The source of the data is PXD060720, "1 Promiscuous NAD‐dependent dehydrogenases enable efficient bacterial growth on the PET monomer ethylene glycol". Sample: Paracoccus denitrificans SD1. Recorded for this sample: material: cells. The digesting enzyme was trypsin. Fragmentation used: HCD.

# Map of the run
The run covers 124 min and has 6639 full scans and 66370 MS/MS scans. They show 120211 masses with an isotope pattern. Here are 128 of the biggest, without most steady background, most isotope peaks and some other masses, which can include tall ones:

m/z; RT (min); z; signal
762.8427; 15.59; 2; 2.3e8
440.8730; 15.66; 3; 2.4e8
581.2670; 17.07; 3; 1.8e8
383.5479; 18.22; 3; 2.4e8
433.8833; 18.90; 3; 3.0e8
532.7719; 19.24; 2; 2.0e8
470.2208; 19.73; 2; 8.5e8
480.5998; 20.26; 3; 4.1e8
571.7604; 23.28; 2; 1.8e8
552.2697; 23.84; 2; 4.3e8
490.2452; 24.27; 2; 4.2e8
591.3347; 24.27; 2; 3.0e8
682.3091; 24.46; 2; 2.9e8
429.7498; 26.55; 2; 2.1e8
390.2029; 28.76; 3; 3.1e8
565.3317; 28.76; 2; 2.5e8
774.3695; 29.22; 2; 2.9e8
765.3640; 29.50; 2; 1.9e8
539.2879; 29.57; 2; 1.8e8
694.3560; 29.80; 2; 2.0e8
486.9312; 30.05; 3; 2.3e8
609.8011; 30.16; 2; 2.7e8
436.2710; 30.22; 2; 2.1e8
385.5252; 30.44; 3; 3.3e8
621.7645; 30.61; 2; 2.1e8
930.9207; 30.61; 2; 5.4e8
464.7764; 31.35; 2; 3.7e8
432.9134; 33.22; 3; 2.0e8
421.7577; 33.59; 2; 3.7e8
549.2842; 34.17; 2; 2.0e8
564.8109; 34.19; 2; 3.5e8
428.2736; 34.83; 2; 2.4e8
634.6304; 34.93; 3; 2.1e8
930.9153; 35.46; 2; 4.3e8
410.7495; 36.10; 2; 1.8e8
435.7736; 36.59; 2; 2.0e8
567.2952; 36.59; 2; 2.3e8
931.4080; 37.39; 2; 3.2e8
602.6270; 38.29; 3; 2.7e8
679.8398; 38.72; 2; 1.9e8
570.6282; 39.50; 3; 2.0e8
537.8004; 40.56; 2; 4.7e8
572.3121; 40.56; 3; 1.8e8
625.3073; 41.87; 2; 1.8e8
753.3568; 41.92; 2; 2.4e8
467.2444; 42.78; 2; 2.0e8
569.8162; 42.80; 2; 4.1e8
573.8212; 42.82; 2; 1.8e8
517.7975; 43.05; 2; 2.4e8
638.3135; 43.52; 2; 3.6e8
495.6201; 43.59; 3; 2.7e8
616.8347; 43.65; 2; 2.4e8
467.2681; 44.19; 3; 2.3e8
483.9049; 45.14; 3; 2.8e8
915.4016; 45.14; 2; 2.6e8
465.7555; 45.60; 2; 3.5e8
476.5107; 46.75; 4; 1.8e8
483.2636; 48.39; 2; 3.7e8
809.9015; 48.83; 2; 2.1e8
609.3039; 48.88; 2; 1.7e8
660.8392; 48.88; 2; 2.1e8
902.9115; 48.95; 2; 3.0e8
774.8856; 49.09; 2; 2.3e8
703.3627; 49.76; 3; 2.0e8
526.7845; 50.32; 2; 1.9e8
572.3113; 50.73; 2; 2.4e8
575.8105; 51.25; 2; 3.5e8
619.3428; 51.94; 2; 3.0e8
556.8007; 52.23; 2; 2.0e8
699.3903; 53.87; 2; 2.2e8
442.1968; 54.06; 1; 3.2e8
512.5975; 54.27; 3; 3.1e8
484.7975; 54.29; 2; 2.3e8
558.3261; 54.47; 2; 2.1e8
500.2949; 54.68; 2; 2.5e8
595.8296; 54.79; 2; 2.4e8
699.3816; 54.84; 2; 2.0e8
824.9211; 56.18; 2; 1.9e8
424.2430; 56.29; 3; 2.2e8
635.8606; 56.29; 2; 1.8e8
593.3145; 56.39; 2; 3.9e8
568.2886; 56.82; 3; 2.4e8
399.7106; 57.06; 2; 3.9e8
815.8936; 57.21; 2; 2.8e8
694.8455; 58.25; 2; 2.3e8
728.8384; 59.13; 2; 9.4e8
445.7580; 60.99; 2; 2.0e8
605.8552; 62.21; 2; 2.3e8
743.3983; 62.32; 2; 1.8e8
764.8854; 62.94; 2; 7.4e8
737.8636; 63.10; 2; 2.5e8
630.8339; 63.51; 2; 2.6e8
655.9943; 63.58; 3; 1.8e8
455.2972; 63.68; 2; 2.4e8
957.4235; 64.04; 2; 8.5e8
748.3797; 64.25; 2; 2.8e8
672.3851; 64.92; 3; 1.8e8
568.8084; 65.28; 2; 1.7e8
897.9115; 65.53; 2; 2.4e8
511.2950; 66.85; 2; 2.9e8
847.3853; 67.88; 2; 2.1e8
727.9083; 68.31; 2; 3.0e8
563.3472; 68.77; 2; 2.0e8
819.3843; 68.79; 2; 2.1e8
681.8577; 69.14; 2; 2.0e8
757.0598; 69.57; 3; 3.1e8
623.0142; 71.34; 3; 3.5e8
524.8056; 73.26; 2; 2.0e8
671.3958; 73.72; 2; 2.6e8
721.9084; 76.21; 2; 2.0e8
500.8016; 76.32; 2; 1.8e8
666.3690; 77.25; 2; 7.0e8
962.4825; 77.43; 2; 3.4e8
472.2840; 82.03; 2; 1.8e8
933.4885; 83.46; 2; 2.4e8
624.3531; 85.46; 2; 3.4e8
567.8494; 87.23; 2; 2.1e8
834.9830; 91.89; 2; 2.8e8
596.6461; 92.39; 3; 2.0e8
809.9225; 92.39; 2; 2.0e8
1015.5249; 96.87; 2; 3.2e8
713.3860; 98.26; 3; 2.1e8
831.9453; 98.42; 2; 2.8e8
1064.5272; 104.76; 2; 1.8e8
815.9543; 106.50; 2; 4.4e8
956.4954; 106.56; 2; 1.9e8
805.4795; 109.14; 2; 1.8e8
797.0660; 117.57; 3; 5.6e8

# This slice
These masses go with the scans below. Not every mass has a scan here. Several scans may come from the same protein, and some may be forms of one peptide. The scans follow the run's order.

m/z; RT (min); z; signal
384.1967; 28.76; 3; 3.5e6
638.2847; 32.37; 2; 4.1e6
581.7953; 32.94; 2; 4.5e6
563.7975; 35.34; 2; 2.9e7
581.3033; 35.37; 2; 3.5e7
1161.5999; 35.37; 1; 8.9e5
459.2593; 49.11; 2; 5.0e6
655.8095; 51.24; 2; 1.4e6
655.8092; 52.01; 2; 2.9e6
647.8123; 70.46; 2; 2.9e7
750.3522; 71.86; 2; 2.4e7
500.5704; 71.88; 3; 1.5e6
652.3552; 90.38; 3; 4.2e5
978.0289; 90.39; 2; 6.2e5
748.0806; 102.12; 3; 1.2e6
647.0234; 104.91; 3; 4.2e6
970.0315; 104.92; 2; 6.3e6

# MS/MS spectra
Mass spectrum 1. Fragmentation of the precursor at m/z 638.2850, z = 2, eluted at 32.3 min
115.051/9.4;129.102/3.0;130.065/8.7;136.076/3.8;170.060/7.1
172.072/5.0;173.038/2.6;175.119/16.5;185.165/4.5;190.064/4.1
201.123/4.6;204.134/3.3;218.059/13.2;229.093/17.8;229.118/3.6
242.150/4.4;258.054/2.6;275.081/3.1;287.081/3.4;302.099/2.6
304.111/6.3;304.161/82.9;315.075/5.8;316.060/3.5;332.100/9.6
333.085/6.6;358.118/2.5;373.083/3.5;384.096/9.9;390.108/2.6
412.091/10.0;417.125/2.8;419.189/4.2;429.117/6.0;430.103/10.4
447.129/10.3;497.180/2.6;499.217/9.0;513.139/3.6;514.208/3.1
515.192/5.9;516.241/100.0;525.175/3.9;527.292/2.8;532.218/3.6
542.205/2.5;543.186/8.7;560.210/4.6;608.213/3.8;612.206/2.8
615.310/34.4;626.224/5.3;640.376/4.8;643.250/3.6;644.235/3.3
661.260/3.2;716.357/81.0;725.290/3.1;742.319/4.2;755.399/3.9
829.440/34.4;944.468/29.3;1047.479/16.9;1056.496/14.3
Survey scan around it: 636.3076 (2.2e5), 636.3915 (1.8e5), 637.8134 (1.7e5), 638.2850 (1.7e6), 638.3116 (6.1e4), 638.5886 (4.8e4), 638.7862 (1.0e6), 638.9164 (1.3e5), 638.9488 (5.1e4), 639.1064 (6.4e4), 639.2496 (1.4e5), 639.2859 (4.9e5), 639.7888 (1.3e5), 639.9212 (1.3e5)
Best match: GGNCDLTVPDER
Confidence in the match: fairly high, 90%
Alternatives: none found
Source protein: NAD(P) transhydrogenase subunit alpha (Pden_4048, A1B9C0)
Peaks accounted for: b2 = 115.05, internal GN = 172.07, y1 = 175.12, internal NC-28 = 190.06, internal TV = 201.12, internal NC = 218.06, b3 = 229.09, internal DL = 229.12, internal GNC = 275.08, y2 = 304.16, b4-17 = 315.08, b4 = 332.10, internal NCD = 333.09, internal GNCD = 390.11, y3 = 419.19, b5-18 = 429.12, b5-17 = 430.10, b5 = 447.13, y4-17 = 499.22, y4 = 516.24, a6 = 532.22, b6-18 = 542.21, b6-17 = 543.19, b6 = 560.21, y5 = 615.31, b7-18 = 643.25, b7-17 = 644.24, b7 = 661.26, y6 = 716.36, b8-18 = 742.32, y7 = 829.44, y8 = 944.47, y9 = 1047.48

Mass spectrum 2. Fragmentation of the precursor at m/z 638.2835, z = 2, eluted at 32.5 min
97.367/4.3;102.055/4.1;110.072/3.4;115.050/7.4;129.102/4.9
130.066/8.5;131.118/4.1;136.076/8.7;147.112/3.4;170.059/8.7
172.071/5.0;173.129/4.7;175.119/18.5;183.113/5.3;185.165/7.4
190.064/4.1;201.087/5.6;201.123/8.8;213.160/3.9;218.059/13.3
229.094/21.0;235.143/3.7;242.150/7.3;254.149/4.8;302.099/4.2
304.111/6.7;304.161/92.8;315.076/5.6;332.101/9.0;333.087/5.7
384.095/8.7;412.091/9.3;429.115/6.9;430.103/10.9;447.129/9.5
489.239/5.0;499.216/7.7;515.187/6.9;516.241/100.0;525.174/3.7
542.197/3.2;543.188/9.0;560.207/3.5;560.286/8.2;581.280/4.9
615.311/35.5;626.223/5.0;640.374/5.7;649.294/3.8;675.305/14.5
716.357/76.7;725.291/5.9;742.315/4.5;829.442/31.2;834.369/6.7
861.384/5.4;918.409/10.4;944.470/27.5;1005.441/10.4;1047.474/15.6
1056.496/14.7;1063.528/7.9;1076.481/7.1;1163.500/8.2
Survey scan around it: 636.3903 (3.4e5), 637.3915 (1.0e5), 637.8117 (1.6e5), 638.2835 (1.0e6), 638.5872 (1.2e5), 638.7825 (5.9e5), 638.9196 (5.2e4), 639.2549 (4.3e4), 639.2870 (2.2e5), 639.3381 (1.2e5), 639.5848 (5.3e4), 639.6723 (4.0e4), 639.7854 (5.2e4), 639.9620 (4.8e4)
The same precursor as scan 1 and at about the same time. Shared peaks include that scan's y1, y2, y4, y5, y6, y7, y8 and y9.
Best match: GGNCDLTVPDER
Confidence in the match: fairly high, 90%
Alternatives: none found
Source protein: NAD(P) transhydrogenase subunit alpha (Pden_4048, A1B9C0)
Peaks accounted for: immonium E = 102.06, b2 = 115.05, internal GN = 172.07, internal TV-28 = 173.13, y1 = 175.12, internal TV-18 = 183.11, internal NC-28 = 190.06, internal TV = 201.12, internal NC = 218.06, b3 = 229.09, y2 = 304.16, b4-17 = 315.08, b4 = 332.10, internal NCD = 333.09, b5-18 = 429.12, b5-17 = 430.10, b5 = 447.13, y4-17 = 499.22, y4 = 516.24, b6-18 = 542.20, b6-17 = 543.19, b6 = 560.21, y5 = 615.31, y6 = 716.36, b8-18 = 742.32, y7 = 829.44, y8 = 944.47, y9 = 1047.47

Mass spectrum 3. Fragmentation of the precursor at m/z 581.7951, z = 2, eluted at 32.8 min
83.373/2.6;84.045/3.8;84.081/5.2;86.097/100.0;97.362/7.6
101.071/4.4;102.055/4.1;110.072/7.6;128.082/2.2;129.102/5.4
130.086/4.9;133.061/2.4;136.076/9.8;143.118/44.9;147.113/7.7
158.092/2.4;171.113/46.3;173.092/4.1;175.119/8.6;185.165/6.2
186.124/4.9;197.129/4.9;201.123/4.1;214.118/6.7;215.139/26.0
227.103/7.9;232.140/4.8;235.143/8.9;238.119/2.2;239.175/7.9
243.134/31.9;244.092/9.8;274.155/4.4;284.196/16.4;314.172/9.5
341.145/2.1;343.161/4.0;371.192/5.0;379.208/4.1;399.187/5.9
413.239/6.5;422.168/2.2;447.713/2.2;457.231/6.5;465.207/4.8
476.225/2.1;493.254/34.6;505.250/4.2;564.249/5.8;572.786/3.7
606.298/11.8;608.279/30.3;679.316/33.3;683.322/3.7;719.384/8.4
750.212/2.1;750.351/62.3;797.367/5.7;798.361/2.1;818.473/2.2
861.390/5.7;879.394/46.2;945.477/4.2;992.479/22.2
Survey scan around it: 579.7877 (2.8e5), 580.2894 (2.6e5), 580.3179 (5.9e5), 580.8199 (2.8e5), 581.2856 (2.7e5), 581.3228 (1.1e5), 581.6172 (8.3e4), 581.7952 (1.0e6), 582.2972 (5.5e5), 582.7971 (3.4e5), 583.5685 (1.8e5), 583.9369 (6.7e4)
Best match: AVIEAAN[+0.9840]NFGR
Confidence in the match: high, 99%
Alternatives: none found
Source protein: NAD(P) transhydrogenase subunit alpha (Pden_4048, A1B9C0)
Peaks accounted for: immonium E-18 = 84.05, immonium L/I = 86.10, immonium E = 102.06, a2 = 143.12, y1-17 = 158.09, b2 = 171.11, y1 = 175.12, internal IE-28 = 215.14, y2 = 232.14, internal IE = 243.13, b3 = 284.20, internal IEA = 314.17, y3 = 379.21, b4 = 413.24, y4-17 = 476.23, y4 = 493.25, precursor-18^2 = 572.79, y5 = 608.28, y6 = 679.32, y7 = 750.35, y8-18 = 861.39, y8 = 879.39, y9 = 992.48

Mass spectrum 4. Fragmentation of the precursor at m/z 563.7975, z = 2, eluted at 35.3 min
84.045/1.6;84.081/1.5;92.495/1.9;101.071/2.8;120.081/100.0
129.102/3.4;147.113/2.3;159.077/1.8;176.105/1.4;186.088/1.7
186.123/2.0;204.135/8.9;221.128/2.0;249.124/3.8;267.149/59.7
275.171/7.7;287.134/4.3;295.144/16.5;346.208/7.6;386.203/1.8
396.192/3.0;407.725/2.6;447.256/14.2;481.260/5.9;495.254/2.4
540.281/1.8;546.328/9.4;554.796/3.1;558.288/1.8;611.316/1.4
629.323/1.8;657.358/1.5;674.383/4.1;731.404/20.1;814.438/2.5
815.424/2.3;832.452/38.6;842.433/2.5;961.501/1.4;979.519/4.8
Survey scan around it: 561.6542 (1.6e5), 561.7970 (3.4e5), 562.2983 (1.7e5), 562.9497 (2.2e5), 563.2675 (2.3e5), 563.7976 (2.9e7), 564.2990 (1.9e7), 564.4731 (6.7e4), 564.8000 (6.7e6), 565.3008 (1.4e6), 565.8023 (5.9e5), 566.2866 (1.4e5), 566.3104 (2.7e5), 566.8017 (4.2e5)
Best match: FFTGQVTAAGK
Confidence in the match: high, 99%
Alternatives: none found
Source protein: NAD(P) transhydrogenase subunit alpha (Pden_4048, A1B9C0)
Peaks accounted for: immonium Q-17 = 84.05, immonium K-17 = 84.08, immonium Q = 101.07, immonium F = 120.08, y1-18 = 129.10, y1 = 147.11, internal TG = 159.08, internal GQ = 186.09, y2-18 = 186.12, y2 = 204.14, internal FT-28 = 221.13, internal FT = 249.12, a2 = 267.15, y3 = 275.17, internal TGQ = 287.13, b2 = 295.14, y4 = 346.21, internal TGQV = 386.20, b3 = 396.19, y9-18^2 = 407.73, y5 = 447.26, y10-18^2 = 481.26, y6 = 546.33, precursor-18^2 = 554.80, y7-17 = 657.36, y7 = 674.38, y8 = 731.40, y9-18 = 814.44, y9-17 = 815.42, y9 = 832.45, y10-18 = 961.50, y10 = 979.52

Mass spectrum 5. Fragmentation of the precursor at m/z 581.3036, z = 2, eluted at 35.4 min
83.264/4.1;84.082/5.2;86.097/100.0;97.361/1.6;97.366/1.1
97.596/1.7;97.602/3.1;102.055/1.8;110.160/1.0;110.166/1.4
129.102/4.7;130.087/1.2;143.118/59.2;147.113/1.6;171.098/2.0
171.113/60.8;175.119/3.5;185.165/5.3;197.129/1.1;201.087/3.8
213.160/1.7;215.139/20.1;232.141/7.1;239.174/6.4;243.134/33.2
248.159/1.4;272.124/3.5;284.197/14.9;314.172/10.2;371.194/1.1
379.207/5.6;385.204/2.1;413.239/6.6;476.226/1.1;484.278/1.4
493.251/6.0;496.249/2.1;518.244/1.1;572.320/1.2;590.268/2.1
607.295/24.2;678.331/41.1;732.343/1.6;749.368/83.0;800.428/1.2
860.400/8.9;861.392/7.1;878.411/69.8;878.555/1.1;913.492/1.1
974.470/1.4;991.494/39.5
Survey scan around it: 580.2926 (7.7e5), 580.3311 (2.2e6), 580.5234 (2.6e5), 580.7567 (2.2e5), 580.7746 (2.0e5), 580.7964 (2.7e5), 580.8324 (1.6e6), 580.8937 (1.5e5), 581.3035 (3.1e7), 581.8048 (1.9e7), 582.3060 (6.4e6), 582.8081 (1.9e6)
Compared with scan 3, this peptide measures about 0.98 Da lighter. The peaks in common include scan 3's b2, b3, b4, y1, y2, y3 and y4. Shifted by that mass: scan 3's y5 to 607.30, y6 to 678.33, y7 to 749.37, y8 to 878.41, y9 to 991.49.
Best match: AVIEAANNFGR
Confidence in the match: high, 99%
Alternatives: none found
Source protein: NAD(P) transhydrogenase subunit alpha (Pden_4048, A1B9C0)
Peaks accounted for: immonium L/I = 86.10, immonium E = 102.06, a2 = 143.12, b2 = 171.11, y1 = 175.12, internal VI-28 = 185.17, internal EA = 201.09, internal VI = 213.16, internal IE-28 = 215.14, y2 = 232.14, internal IE = 243.13, internal EAA = 272.12, b3 = 284.20, internal IEA = 314.17, y3 = 379.21, internal IEAA = 385.20, b4 = 413.24, y4-17 = 476.23, b5 = 484.28, y4 = 493.25, y9^2 = 496.25, y5-17 = 590.27, y5 = 607.30, y6 = 678.33, y7-17 = 732.34, y7 = 749.37, y8-18 = 860.40, y8-17 = 861.39, y8 = 878.41, y9-17 = 974.47, y9 = 991.49

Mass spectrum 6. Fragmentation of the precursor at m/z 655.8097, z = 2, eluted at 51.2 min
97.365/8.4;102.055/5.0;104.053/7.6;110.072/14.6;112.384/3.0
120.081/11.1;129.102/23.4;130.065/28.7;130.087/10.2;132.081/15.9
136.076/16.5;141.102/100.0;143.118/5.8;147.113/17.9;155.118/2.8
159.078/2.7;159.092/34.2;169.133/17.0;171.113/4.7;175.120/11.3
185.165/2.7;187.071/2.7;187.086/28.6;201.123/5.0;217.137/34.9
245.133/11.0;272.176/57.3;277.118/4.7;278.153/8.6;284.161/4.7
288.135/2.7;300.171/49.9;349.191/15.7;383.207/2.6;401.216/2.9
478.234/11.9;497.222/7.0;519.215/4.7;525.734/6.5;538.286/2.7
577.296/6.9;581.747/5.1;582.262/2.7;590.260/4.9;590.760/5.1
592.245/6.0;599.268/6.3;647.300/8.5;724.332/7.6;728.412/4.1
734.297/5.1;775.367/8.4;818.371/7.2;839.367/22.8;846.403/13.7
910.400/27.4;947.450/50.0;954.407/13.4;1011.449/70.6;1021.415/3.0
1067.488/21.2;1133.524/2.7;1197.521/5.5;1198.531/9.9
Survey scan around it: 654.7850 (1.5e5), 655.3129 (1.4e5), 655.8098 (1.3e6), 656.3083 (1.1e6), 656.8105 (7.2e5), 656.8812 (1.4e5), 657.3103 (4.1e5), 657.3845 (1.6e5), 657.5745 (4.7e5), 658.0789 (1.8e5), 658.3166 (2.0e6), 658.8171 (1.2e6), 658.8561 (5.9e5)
Best match: LWTADM[+15.9949]VEAMK
Confidence in the match: high, 99%
Alternatives: none found
Source protein: NAD(P) transhydrogenase subunit alpha (Pden_4048, A1B9C0)
Peaks accounted for: immonium E = 102.06, immonium M = 104.05, y1-18 = 129.10, y1-17 = 130.09, y1 = 147.11, internal AD-28 = 159.08, immonium W = 159.09, internal AD = 187.07, a2 = 272.18, y2 = 278.15, internal WT = 288.14, b2 = 300.17, y3 = 349.19, b3-18 = 383.21, b3 = 401.22, y4 = 478.23, y9-18^2 = 497.22, y5 = 577.30, y10-18^2 = 590.26, y10-17^2 = 590.76, y10^2 = 599.27, precursor-17^2 = 647.30, y6 = 724.33, y7-64 = 775.37, y7 = 839.37, y8-64 = 846.40, y8 = 910.40, y9-64 = 947.45, y9 = 1011.45, y10-64 = 1133.52, y10 = 1197.52

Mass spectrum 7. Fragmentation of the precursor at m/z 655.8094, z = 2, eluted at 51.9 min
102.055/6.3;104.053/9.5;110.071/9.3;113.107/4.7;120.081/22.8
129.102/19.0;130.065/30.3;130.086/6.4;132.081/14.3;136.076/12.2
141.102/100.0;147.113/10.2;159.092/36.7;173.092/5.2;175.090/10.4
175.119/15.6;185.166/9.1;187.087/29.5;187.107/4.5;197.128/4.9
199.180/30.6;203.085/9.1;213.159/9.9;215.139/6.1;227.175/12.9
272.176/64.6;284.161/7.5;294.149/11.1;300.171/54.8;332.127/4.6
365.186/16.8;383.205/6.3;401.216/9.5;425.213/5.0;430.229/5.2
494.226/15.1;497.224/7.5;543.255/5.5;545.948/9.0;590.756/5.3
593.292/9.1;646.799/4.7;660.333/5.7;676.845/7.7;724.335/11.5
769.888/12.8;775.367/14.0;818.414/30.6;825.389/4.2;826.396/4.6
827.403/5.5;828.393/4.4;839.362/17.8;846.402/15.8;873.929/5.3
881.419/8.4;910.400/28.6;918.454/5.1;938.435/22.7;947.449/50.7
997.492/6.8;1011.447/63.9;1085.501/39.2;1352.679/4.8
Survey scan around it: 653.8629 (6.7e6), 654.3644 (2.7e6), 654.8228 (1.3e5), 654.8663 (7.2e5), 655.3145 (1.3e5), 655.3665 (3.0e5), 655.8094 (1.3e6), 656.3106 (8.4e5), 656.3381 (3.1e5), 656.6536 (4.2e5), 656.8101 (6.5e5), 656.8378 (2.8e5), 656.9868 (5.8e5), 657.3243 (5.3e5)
The same precursor as scan 6. A modification may sit on another residue here, which would move the fragments between the two sites. The peaks in common include scan 6's b2, b3, y1, y6, y7, y8 and y9.
Best match: LWTADMVEAM[+15.9949]K
Confidence in the match: high, 99%
Alternatives: none found
Source protein: NAD(P) transhydrogenase subunit alpha (Pden_4048, A1B9C0)
Peaks accounted for: immonium E = 102.06, immonium M = 104.05, y1-18 = 129.10, y1-17 = 130.09, y1 = 147.11, immonium W = 159.09, a2 = 272.18, y2 = 294.15, b2 = 300.17, y3 = 365.19, b3-18 = 383.21, b3 = 401.22, y4-64 = 430.23, y4 = 494.23, y9-18^2 = 497.22, y10-17^2 = 590.76, y5 = 593.29, precursor-18^2 = 646.80, y6-64 = 660.33, y6 = 724.34, y7-64 = 775.37, y7 = 839.36, y8-64 = 846.40, y8 = 910.40, y9-64 = 947.45, y9 = 1011.45

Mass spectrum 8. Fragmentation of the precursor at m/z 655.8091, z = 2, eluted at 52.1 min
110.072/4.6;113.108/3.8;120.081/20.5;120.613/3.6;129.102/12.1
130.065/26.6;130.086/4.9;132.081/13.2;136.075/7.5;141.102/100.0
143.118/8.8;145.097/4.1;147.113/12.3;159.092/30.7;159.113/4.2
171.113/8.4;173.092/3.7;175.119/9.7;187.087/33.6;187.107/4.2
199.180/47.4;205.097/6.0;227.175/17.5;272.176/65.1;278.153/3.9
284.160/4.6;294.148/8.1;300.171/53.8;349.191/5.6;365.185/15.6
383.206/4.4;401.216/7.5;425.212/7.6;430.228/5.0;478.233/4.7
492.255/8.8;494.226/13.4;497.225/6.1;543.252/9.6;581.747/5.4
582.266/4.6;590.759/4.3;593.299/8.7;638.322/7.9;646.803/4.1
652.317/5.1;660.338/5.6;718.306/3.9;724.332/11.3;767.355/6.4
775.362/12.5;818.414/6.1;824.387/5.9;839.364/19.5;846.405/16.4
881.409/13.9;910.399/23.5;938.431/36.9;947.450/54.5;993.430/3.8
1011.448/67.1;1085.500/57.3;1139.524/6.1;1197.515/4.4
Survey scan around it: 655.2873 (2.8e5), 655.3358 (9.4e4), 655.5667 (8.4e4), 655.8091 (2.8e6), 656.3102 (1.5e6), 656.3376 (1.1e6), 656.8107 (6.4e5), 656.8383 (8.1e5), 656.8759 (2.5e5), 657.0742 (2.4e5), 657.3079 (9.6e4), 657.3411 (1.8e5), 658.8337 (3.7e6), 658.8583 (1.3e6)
Same precursor as scan 7 and at about the same time. The peaks in common include that scan's y2, y3, y4, y5, y6, y7, y8 and y9.
Best match: LWTADMVEAM[+15.9949]K
Confidence in the match: high, 98%
Alternatives: none found
Source protein: NAD(P) transhydrogenase subunit alpha (Pden_4048, A1B9C0)
Peaks accounted for: y1-18 = 129.10, y1-17 = 130.09, y1 = 147.11, immonium W = 159.09, a2 = 272.18, y2 = 294.15, b2 = 300.17, y3 = 365.19, b3-18 = 383.21, b3 = 401.22, y4-64 = 430.23, y4 = 494.23, y9-18^2 = 497.23, y10-17^2 = 590.76, y5 = 593.30, precursor-18^2 = 646.80, y6-64 = 660.34, y6 = 724.33, y7-64 = 775.36, y7 = 839.36, y8-64 = 846.41, y8 = 910.40, y9-64 = 947.45, y9-18 = 993.43, y9 = 1011.45, y10 = 1197.52

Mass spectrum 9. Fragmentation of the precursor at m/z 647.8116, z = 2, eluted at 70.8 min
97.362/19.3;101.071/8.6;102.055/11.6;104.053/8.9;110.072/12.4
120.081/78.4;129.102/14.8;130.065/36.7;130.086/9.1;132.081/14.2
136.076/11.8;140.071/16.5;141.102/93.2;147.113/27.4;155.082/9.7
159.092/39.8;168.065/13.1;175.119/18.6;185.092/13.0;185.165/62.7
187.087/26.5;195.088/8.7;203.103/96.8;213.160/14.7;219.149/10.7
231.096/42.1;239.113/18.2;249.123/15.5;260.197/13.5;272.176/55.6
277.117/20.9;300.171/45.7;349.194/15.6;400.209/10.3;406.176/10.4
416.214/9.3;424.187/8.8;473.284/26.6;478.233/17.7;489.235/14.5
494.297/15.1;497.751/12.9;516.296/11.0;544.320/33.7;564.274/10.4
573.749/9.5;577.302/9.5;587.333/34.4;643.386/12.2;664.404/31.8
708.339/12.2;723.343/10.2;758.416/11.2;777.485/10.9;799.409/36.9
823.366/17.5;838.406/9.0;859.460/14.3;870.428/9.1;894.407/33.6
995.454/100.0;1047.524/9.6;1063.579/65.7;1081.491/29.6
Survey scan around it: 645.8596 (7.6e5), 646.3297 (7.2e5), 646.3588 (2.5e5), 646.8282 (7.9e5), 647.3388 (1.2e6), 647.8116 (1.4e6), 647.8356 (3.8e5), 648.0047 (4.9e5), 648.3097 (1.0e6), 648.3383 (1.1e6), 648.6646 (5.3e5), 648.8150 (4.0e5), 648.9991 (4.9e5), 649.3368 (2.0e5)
Relative to scan 8, this peptide measures about 15.99 Da lighter. Recurring here: that scan's b2 and y1. Shifted by that mass: scan 8's y3 to 349.19, y4 to 478.23, y5 to 577.30, y6 to 708.34, y7 to 823.37.
Best match: LWTADMVEAMK
Confidence in the match: high, 99%
Alternatives: none found
Source protein: NAD(P) transhydrogenase subunit alpha (Pden_4048, A1B9C0)
Peaks accounted for: immonium E = 102.06, immonium M = 104.05, y1-18 = 129.10, y1-17 = 130.09, y1 = 147.11, immonium W = 159.09, a2 = 272.18, b2 = 300.17, y3 = 349.19, y4 = 478.23, y5 = 577.30, y6 = 708.34, y7 = 823.37, y8 = 894.41, y9 = 995.45
Another precursor seems to contribute: THPVEISFTATDVAGLAGR (3+, m/z 648.01): y1 = 175.12, b2 = 239.11, y5 = 473.28, y6 = 544.32, b5 = 564.27, y7 = 643.39, y8 = 758.42, y9 = 859.46

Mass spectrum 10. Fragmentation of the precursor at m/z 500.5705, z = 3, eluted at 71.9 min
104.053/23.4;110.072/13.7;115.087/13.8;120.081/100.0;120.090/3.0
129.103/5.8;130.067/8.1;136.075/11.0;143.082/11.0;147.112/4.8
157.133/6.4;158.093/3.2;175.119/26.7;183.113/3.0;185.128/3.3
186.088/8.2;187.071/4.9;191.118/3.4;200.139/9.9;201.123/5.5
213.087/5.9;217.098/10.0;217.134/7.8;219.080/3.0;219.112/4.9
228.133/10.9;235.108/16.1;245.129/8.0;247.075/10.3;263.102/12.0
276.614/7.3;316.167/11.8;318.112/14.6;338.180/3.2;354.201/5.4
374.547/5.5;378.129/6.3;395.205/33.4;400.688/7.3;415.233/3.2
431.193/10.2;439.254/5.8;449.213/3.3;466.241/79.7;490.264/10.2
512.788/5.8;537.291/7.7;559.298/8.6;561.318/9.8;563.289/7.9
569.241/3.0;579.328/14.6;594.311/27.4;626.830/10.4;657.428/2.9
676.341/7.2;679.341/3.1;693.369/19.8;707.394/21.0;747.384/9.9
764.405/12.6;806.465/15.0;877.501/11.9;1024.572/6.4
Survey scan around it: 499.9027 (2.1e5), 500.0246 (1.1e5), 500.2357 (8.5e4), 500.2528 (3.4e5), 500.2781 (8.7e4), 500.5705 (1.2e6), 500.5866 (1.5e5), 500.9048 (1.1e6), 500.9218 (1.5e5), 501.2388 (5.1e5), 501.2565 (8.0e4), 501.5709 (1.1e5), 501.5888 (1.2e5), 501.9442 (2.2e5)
Best match: MDALSSMANIAGYR
Confidence in the match: high, 99%
Alternatives: none found
Source protein: NAD(P) transhydrogenase subunit alpha (Pden_4048, A1B9C0)
Peaks accounted for: immonium M = 104.05, immonium Y = 136.08, y1-17 = 158.09, y1 = 175.12, a2 = 219.08, b2 = 247.08, b3 = 318.11, y2 = 338.18, y3 = 395.21, b4 = 431.19, y4-17 = 449.21, y4 = 466.24, y5 = 579.33, y6-17 = 676.34, y6 = 693.37, y7-17 = 747.38, y7 = 764.41
Another precursor seems to contribute: FDDPFAVLGPHQR (3+, m/z 500.25): b2 = 263.10, b3 = 378.13, y4 = 537.29, y5 = 594.31, y6 = 707.39, y7 = 806.47, y8 = 877.50, y9 = 1024.57

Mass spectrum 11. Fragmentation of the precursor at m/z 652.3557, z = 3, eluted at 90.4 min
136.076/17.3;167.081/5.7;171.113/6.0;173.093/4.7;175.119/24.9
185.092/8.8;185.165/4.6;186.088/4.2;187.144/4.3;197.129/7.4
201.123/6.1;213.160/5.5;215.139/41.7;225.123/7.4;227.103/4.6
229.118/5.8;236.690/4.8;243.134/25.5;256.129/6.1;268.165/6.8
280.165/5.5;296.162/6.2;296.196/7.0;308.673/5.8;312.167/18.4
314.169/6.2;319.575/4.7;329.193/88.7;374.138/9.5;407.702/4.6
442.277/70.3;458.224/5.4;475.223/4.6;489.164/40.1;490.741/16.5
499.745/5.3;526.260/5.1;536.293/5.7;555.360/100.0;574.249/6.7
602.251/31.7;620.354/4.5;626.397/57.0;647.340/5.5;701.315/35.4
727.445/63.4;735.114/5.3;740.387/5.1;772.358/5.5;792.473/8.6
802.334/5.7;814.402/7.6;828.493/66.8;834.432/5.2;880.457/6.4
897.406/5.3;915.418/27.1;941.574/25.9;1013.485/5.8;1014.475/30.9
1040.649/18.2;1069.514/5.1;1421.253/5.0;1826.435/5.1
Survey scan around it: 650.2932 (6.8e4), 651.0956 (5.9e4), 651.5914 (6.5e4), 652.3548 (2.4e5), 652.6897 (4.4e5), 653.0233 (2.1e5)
Best match: ELAPEM[+15.9949]DIVITTALIPGR
Confidence in the match: high, 99%
Alternatives: none found
Source protein: NAD(P) transhydrogenase subunit alpha (Pden_4048, A1B9C0)
Peaks accounted for: internal TA = 173.09, y1 = 175.12, internal IV-28 = 185.17, internal DI-28 = 201.12, internal IV = 213.16, a2 = 215.14, b2-18 = 225.12, internal PE = 227.10, internal DI = 229.12, b2 = 243.13, internal IPG = 268.17, b3-18 = 296.16, y3-17 = 312.17, b3 = 314.17, y3 = 329.19, internal PEM[+15.9949] = 374.14, y4 = 442.28, internal M[+15.9949]DIV = 475.22, internal PEM[+15.9949]D = 489.16, y5 = 555.36, internal PEM[+15.9949]DI = 602.25, y6 = 626.40, internal PEM[+15.9949]DIV = 701.32, y7 = 727.45, b7 = 802.33, y8 = 828.49, b8-18 = 897.41, b8 = 915.42, y9 = 941.57, b9 = 1014.48, y10 = 1040.65

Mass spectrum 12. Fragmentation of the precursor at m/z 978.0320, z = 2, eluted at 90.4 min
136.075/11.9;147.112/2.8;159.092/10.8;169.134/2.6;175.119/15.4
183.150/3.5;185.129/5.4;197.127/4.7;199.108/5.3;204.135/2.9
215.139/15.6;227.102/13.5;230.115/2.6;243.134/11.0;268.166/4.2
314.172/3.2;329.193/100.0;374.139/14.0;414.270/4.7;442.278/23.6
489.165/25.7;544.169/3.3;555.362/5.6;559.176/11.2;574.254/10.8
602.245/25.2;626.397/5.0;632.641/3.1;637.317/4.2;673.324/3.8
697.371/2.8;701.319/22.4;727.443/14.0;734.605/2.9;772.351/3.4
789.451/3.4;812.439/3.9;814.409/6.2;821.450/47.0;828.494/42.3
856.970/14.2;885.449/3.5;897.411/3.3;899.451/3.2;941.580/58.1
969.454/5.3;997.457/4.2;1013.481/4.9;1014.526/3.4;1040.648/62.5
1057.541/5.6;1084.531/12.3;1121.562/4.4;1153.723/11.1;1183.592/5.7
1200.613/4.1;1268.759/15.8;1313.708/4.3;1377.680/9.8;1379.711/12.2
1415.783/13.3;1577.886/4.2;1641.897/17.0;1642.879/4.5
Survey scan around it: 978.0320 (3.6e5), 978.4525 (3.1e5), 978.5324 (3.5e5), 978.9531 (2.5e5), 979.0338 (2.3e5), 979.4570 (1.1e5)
The same neutral mass as scan 11, at another charge and at about the same time. Recurring here: that scan's y3, y4, y5, y6, y7, y8, y9 and y10.
Best match: ELAPEM[+15.9949]DIVITTALIPGR
Confidence in the match: high, 99%
Alternatives: none found
Source protein: NAD(P) transhydrogenase subunit alpha (Pden_4048, A1B9C0)
Peaks accounted for: y1 = 175.12, internal LA = 185.13, internal PE-28 = 199.11, a2 = 215.14, internal PE = 227.10, b2 = 243.13, internal IPG = 268.17, b3 = 314.17, y3 = 329.19, internal PEM[+15.9949] = 374.14, y4 = 442.28, internal PEM[+15.9949]D = 489.17, y5 = 555.36, y6 = 626.40, internal PEM[+15.9949]DIV = 701.32, y7 = 727.44, y15-64^2 = 789.45, y15-18^2 = 812.44, y15^2 = 821.45, y8 = 828.49, y16^2 = 856.97, b8-18 = 897.41, y9 = 941.58, y10 = 1040.65, y11 = 1153.72, y12 = 1268.76, y13 = 1415.78, y15-64 = 1577.89, y15 = 1641.90

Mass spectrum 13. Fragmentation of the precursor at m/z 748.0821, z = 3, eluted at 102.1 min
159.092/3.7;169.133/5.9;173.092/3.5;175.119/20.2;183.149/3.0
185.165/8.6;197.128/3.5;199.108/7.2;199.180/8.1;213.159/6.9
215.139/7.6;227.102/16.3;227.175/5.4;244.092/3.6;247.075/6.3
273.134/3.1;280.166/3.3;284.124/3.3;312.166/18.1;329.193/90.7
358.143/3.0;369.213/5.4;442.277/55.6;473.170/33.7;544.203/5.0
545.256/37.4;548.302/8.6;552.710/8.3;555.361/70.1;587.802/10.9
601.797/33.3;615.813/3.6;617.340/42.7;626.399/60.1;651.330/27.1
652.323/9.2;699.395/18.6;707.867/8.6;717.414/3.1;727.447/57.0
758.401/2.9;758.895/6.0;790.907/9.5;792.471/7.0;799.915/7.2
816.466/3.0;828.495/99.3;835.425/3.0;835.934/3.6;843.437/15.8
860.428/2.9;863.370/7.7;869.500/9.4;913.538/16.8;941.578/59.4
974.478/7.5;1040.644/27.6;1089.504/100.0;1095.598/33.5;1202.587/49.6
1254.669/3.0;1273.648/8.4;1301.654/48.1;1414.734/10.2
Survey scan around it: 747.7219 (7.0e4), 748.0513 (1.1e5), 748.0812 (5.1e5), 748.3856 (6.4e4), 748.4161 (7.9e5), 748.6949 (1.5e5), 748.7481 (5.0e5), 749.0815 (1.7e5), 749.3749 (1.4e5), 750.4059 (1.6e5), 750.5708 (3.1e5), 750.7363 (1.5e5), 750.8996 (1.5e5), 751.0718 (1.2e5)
Relative to scan 12, this peptide measures about 287.18 Da heavier. Shared peaks include scan 12's y3, y4, y5, y6, y7, y8, y9 and y10.
Best match: FRELAPEMDIVITTALIPGR
Confidence in the match: high, 99%
Alternatives: none found
Source protein: NAD(P) transhydrogenase subunit alpha (Pden_4048, A1B9C0)
Peaks accounted for: internal TA = 173.09, y1 = 175.12, internal IV-28 = 185.17, internal IT-18 = 197.13, internal PE-28 = 199.11, internal LI-28 = 199.18, internal IV = 213.16, internal IT = 215.14, internal PE = 227.10, internal LI = 227.18, internal MD = 247.08, y3-17 = 312.17, y3 = 329.19, internal PEM = 358.14, y4 = 442.28, internal PEMD = 473.17, b9^2 = 545.26, y5 = 555.36, b10^2 = 601.80, b5 = 617.34, y6 = 626.40, b11^2 = 651.33, b12^2 = 707.87, y7 = 727.45, b13^2 = 758.40, b14-18^2 = 799.92, y8 = 828.50, b15-17^2 = 835.93, b7 = 843.44, y9 = 941.58, b8 = 974.48, y10 = 1040.64, b9 = 1089.50, b10 = 1202.59, b11 = 1301.65, b12 = 1414.73
Another precursor seems to contribute: NWAAYGAEVALPEGLPLWQR (3+, m/z 747.72): y5 = 699.40, b8 = 863.37, y7 = 869.50, y9 = 1095.60

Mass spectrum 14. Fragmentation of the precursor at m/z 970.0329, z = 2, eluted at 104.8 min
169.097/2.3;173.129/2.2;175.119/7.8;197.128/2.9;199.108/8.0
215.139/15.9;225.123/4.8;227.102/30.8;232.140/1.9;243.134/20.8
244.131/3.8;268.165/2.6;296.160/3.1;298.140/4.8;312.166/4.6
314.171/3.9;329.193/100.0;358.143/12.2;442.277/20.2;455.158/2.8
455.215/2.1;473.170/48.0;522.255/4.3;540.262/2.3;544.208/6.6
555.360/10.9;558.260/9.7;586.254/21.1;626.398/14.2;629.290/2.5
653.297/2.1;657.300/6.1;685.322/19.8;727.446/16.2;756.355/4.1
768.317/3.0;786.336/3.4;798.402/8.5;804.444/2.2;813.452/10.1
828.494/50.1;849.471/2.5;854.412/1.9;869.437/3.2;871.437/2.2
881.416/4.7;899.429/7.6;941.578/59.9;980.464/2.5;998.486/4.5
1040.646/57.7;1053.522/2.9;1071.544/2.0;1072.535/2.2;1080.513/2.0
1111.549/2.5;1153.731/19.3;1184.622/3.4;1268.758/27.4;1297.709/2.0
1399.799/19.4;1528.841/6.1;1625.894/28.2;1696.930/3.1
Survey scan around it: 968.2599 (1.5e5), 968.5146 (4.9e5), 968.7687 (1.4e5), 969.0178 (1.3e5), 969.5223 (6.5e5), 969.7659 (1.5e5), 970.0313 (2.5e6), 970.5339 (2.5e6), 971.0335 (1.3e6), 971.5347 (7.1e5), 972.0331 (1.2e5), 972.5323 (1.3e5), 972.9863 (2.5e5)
Relative to scan 11, this peptide measures about 15.99 Da lighter. The peaks in common include that scan's y3, y4, y5, y6, y7, y8, y9 and y10. Shifted by that mass: scan 11's b7 to 786.34, b9 to 998.49.
Best match: ELAPEMDIVITTALIPGR
Confidence in the match: high, 99%
Alternatives: none found
Source protein: NAD(P) transhydrogenase subunit alpha (Pden_4048, A1B9C0)
Peaks accounted for: internal AP = 169.10, y1 = 175.12, internal PE-28 = 199.11, a2 = 215.14, b2-18 = 225.12, internal PE = 227.10, y2 = 232.14, b2 = 243.13, internal IPG = 268.17, b3-18 = 296.16, internal APE = 298.14, y3-17 = 312.17, b3 = 314.17, y3 = 329.19, internal PEM = 358.14, y4 = 442.28, internal PEMD = 473.17, b5-18 = 522.26, b5 = 540.26, y5 = 555.36, internal PEMDI = 586.25, y6 = 626.40, b6-18 = 653.30, internal PEMDIV = 685.32, y7 = 727.45, b7-18 = 768.32, b7 = 786.34, y15-18^2 = 804.44, y15^2 = 813.45, y8 = 828.49, y9 = 941.58, b9 = 998.49, y10 = 1040.65, y11 = 1153.73, y12 = 1268.76, y13 = 1399.80, y14 = 1528.84, y15 = 1625.89, y16 = 1696.93

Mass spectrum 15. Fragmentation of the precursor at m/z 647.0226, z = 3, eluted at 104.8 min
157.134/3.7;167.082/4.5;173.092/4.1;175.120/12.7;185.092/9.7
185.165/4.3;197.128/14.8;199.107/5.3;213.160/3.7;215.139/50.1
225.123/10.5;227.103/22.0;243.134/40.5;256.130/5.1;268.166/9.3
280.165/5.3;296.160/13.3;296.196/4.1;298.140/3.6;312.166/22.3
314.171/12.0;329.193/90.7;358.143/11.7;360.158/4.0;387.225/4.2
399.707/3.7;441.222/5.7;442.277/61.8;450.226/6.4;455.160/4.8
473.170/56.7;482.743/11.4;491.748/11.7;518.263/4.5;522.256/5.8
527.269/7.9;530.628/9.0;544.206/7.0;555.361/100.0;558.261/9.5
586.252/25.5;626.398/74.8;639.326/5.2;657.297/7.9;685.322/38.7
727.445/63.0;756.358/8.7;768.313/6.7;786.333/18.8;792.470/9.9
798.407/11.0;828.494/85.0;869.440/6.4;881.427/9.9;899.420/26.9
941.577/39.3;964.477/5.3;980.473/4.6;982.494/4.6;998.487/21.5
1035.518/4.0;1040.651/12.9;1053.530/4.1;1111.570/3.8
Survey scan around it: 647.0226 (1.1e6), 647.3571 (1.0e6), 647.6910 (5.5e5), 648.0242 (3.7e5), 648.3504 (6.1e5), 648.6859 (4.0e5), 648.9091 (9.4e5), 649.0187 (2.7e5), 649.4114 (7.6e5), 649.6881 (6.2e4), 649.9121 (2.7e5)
Same neutral mass as scan 14, in a different charge state and at about the same time. Recurring here: scan 14's y3, y4, y5, y6, y7, y8, y9 and y10.
Best match: ELAPEMDIVITTALIPGR
Confidence in the match: high, 99%
Alternatives: none found
Source protein: NAD(P) transhydrogenase subunit alpha (Pden_4048, A1B9C0)
Peaks accounted for: internal TA = 173.09, y1 = 175.12, internal IV-28 = 185.17, internal PE-28 = 199.11, internal IV = 213.16, a2 = 215.14, b2-18 = 225.12, internal PE = 227.10, b2 = 243.13, internal IPG = 268.17, b3-18 = 296.16, internal APE = 298.14, y3-17 = 312.17, b3 = 314.17, y3 = 329.19, internal PEM = 358.14, internal MDI = 360.16, internal ITTA = 387.23, y4 = 442.28, internal PEMD = 473.17, b5-18 = 522.26, y5 = 555.36, internal PEMDI = 586.25, y6 = 626.40, internal PEMDIV = 685.32, y7 = 727.45, b7 = 786.33, y8 = 828.49, b8 = 899.42, y9 = 941.58, b9-18 = 980.47, b9 = 998.49, y10 = 1040.65, b10 = 1111.57

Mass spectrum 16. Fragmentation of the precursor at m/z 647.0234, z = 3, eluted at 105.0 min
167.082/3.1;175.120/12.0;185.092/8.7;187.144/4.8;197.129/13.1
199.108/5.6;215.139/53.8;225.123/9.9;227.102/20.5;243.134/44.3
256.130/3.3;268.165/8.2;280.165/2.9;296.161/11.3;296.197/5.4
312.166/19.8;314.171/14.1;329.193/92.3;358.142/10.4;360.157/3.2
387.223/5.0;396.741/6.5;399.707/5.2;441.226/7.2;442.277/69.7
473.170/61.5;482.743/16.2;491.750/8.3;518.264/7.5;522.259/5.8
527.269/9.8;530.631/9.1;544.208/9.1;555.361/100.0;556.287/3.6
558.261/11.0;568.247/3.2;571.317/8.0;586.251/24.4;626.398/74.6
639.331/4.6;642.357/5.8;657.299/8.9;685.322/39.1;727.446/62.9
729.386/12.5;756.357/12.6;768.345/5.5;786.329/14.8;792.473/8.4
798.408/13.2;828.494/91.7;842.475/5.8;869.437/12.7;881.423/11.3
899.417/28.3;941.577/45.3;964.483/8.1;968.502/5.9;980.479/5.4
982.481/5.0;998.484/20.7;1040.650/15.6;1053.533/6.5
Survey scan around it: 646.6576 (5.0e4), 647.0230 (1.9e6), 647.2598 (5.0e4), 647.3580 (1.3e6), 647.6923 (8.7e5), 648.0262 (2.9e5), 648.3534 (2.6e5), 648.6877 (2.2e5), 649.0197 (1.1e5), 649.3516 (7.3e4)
The same precursor as scan 15 and at about the same time. Recurring here: scan 15's y3, y4, y5, y6, y7, y8, y9 and y10.
Best match: ELAPEMDIVITTALIPGR
Confidence in the match: high, 99%
Alternatives: none found
Source protein: NAD(P) transhydrogenase subunit alpha (Pden_4048, A1B9C0)
Peaks accounted for: y1 = 175.12, internal PE-28 = 199.11, a2 = 215.14, b2-18 = 225.12, internal PE = 227.10, b2 = 243.13, internal IPG = 268.17, b3-18 = 296.16, y3-17 = 312.17, b3 = 314.17, y3 = 329.19, internal PEM = 358.14, internal MDI = 360.16, internal ITTA = 387.22, y4 = 442.28, internal PEMD = 473.17, b5-18 = 522.26, y5 = 555.36, internal PEMDI = 586.25, y6 = 626.40, internal PEMDIV = 685.32, y7 = 727.45, b7 = 786.33, y8 = 828.49, b8 = 899.42, y9 = 941.58, b9-18 = 980.48, b9 = 998.48, y10 = 1040.65

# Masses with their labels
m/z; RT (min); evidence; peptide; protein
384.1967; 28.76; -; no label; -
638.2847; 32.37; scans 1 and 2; GGNCDLTVPDER; NAD(P) transhydrogenase subunit alpha (A1B9C0)
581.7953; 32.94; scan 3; AVIEAAN[+0.9840]NFGR; NAD(P) transhydrogenase subunit alpha (A1B9C0)
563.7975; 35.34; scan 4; FFTGQVTAAGK; NAD(P) transhydrogenase subunit alpha (A1B9C0)
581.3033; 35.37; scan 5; AVIEAANNFGR; NAD(P) transhydrogenase subunit alpha (A1B9C0)
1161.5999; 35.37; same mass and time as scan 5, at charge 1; AVIEAANNFGR; NAD(P) transhydrogenase subunit alpha (A1B9C0)
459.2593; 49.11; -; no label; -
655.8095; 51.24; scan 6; LWTADM[+15.9949]VEAMK; NAD(P) transhydrogenase subunit alpha (A1B9C0)
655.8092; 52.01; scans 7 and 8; LWTADMVEAM[+15.9949]K; NAD(P) transhydrogenase subunit alpha (A1B9C0)
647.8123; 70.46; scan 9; LWTADMVEAMK; NAD(P) transhydrogenase subunit alpha (A1B9C0)
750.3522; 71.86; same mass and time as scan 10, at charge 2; MDALSSMANIAGYR; NAD(P) transhydrogenase subunit alpha (A1B9C0)
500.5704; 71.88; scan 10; MDALSSMANIAGYR; NAD(P) transhydrogenase subunit alpha (A1B9C0)
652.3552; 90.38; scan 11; ELAPEM[+15.9949]DIVITTALIPGR; NAD(P) transhydrogenase subunit alpha (A1B9C0)
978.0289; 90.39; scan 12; ELAPEM[+15.9949]DIVITTALIPGR; NAD(P) transhydrogenase subunit alpha (A1B9C0)
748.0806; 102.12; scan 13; FRELAPEMDIVITTALIPGR; NAD(P) transhydrogenase subunit alpha (A1B9C0)
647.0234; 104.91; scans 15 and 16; ELAPEMDIVITTALIPGR; NAD(P) transhydrogenase subunit alpha (A1B9C0)
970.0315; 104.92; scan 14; ELAPEMDIVITTALIPGR; NAD(P) transhydrogenase subunit alpha (A1B9C0)

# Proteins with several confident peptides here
- Scans 1, 2, 3, 4, 5, 6, 7, 8, 9, 10, 11, 12, 13, 14, 15 and 16: 7 peptides of NAD(P) transhydrogenase subunit alpha (Pden_4048, A1B9C0). These scans cover residues 129-164, 247-266, 271-281 and 294-305 of its 524 residues.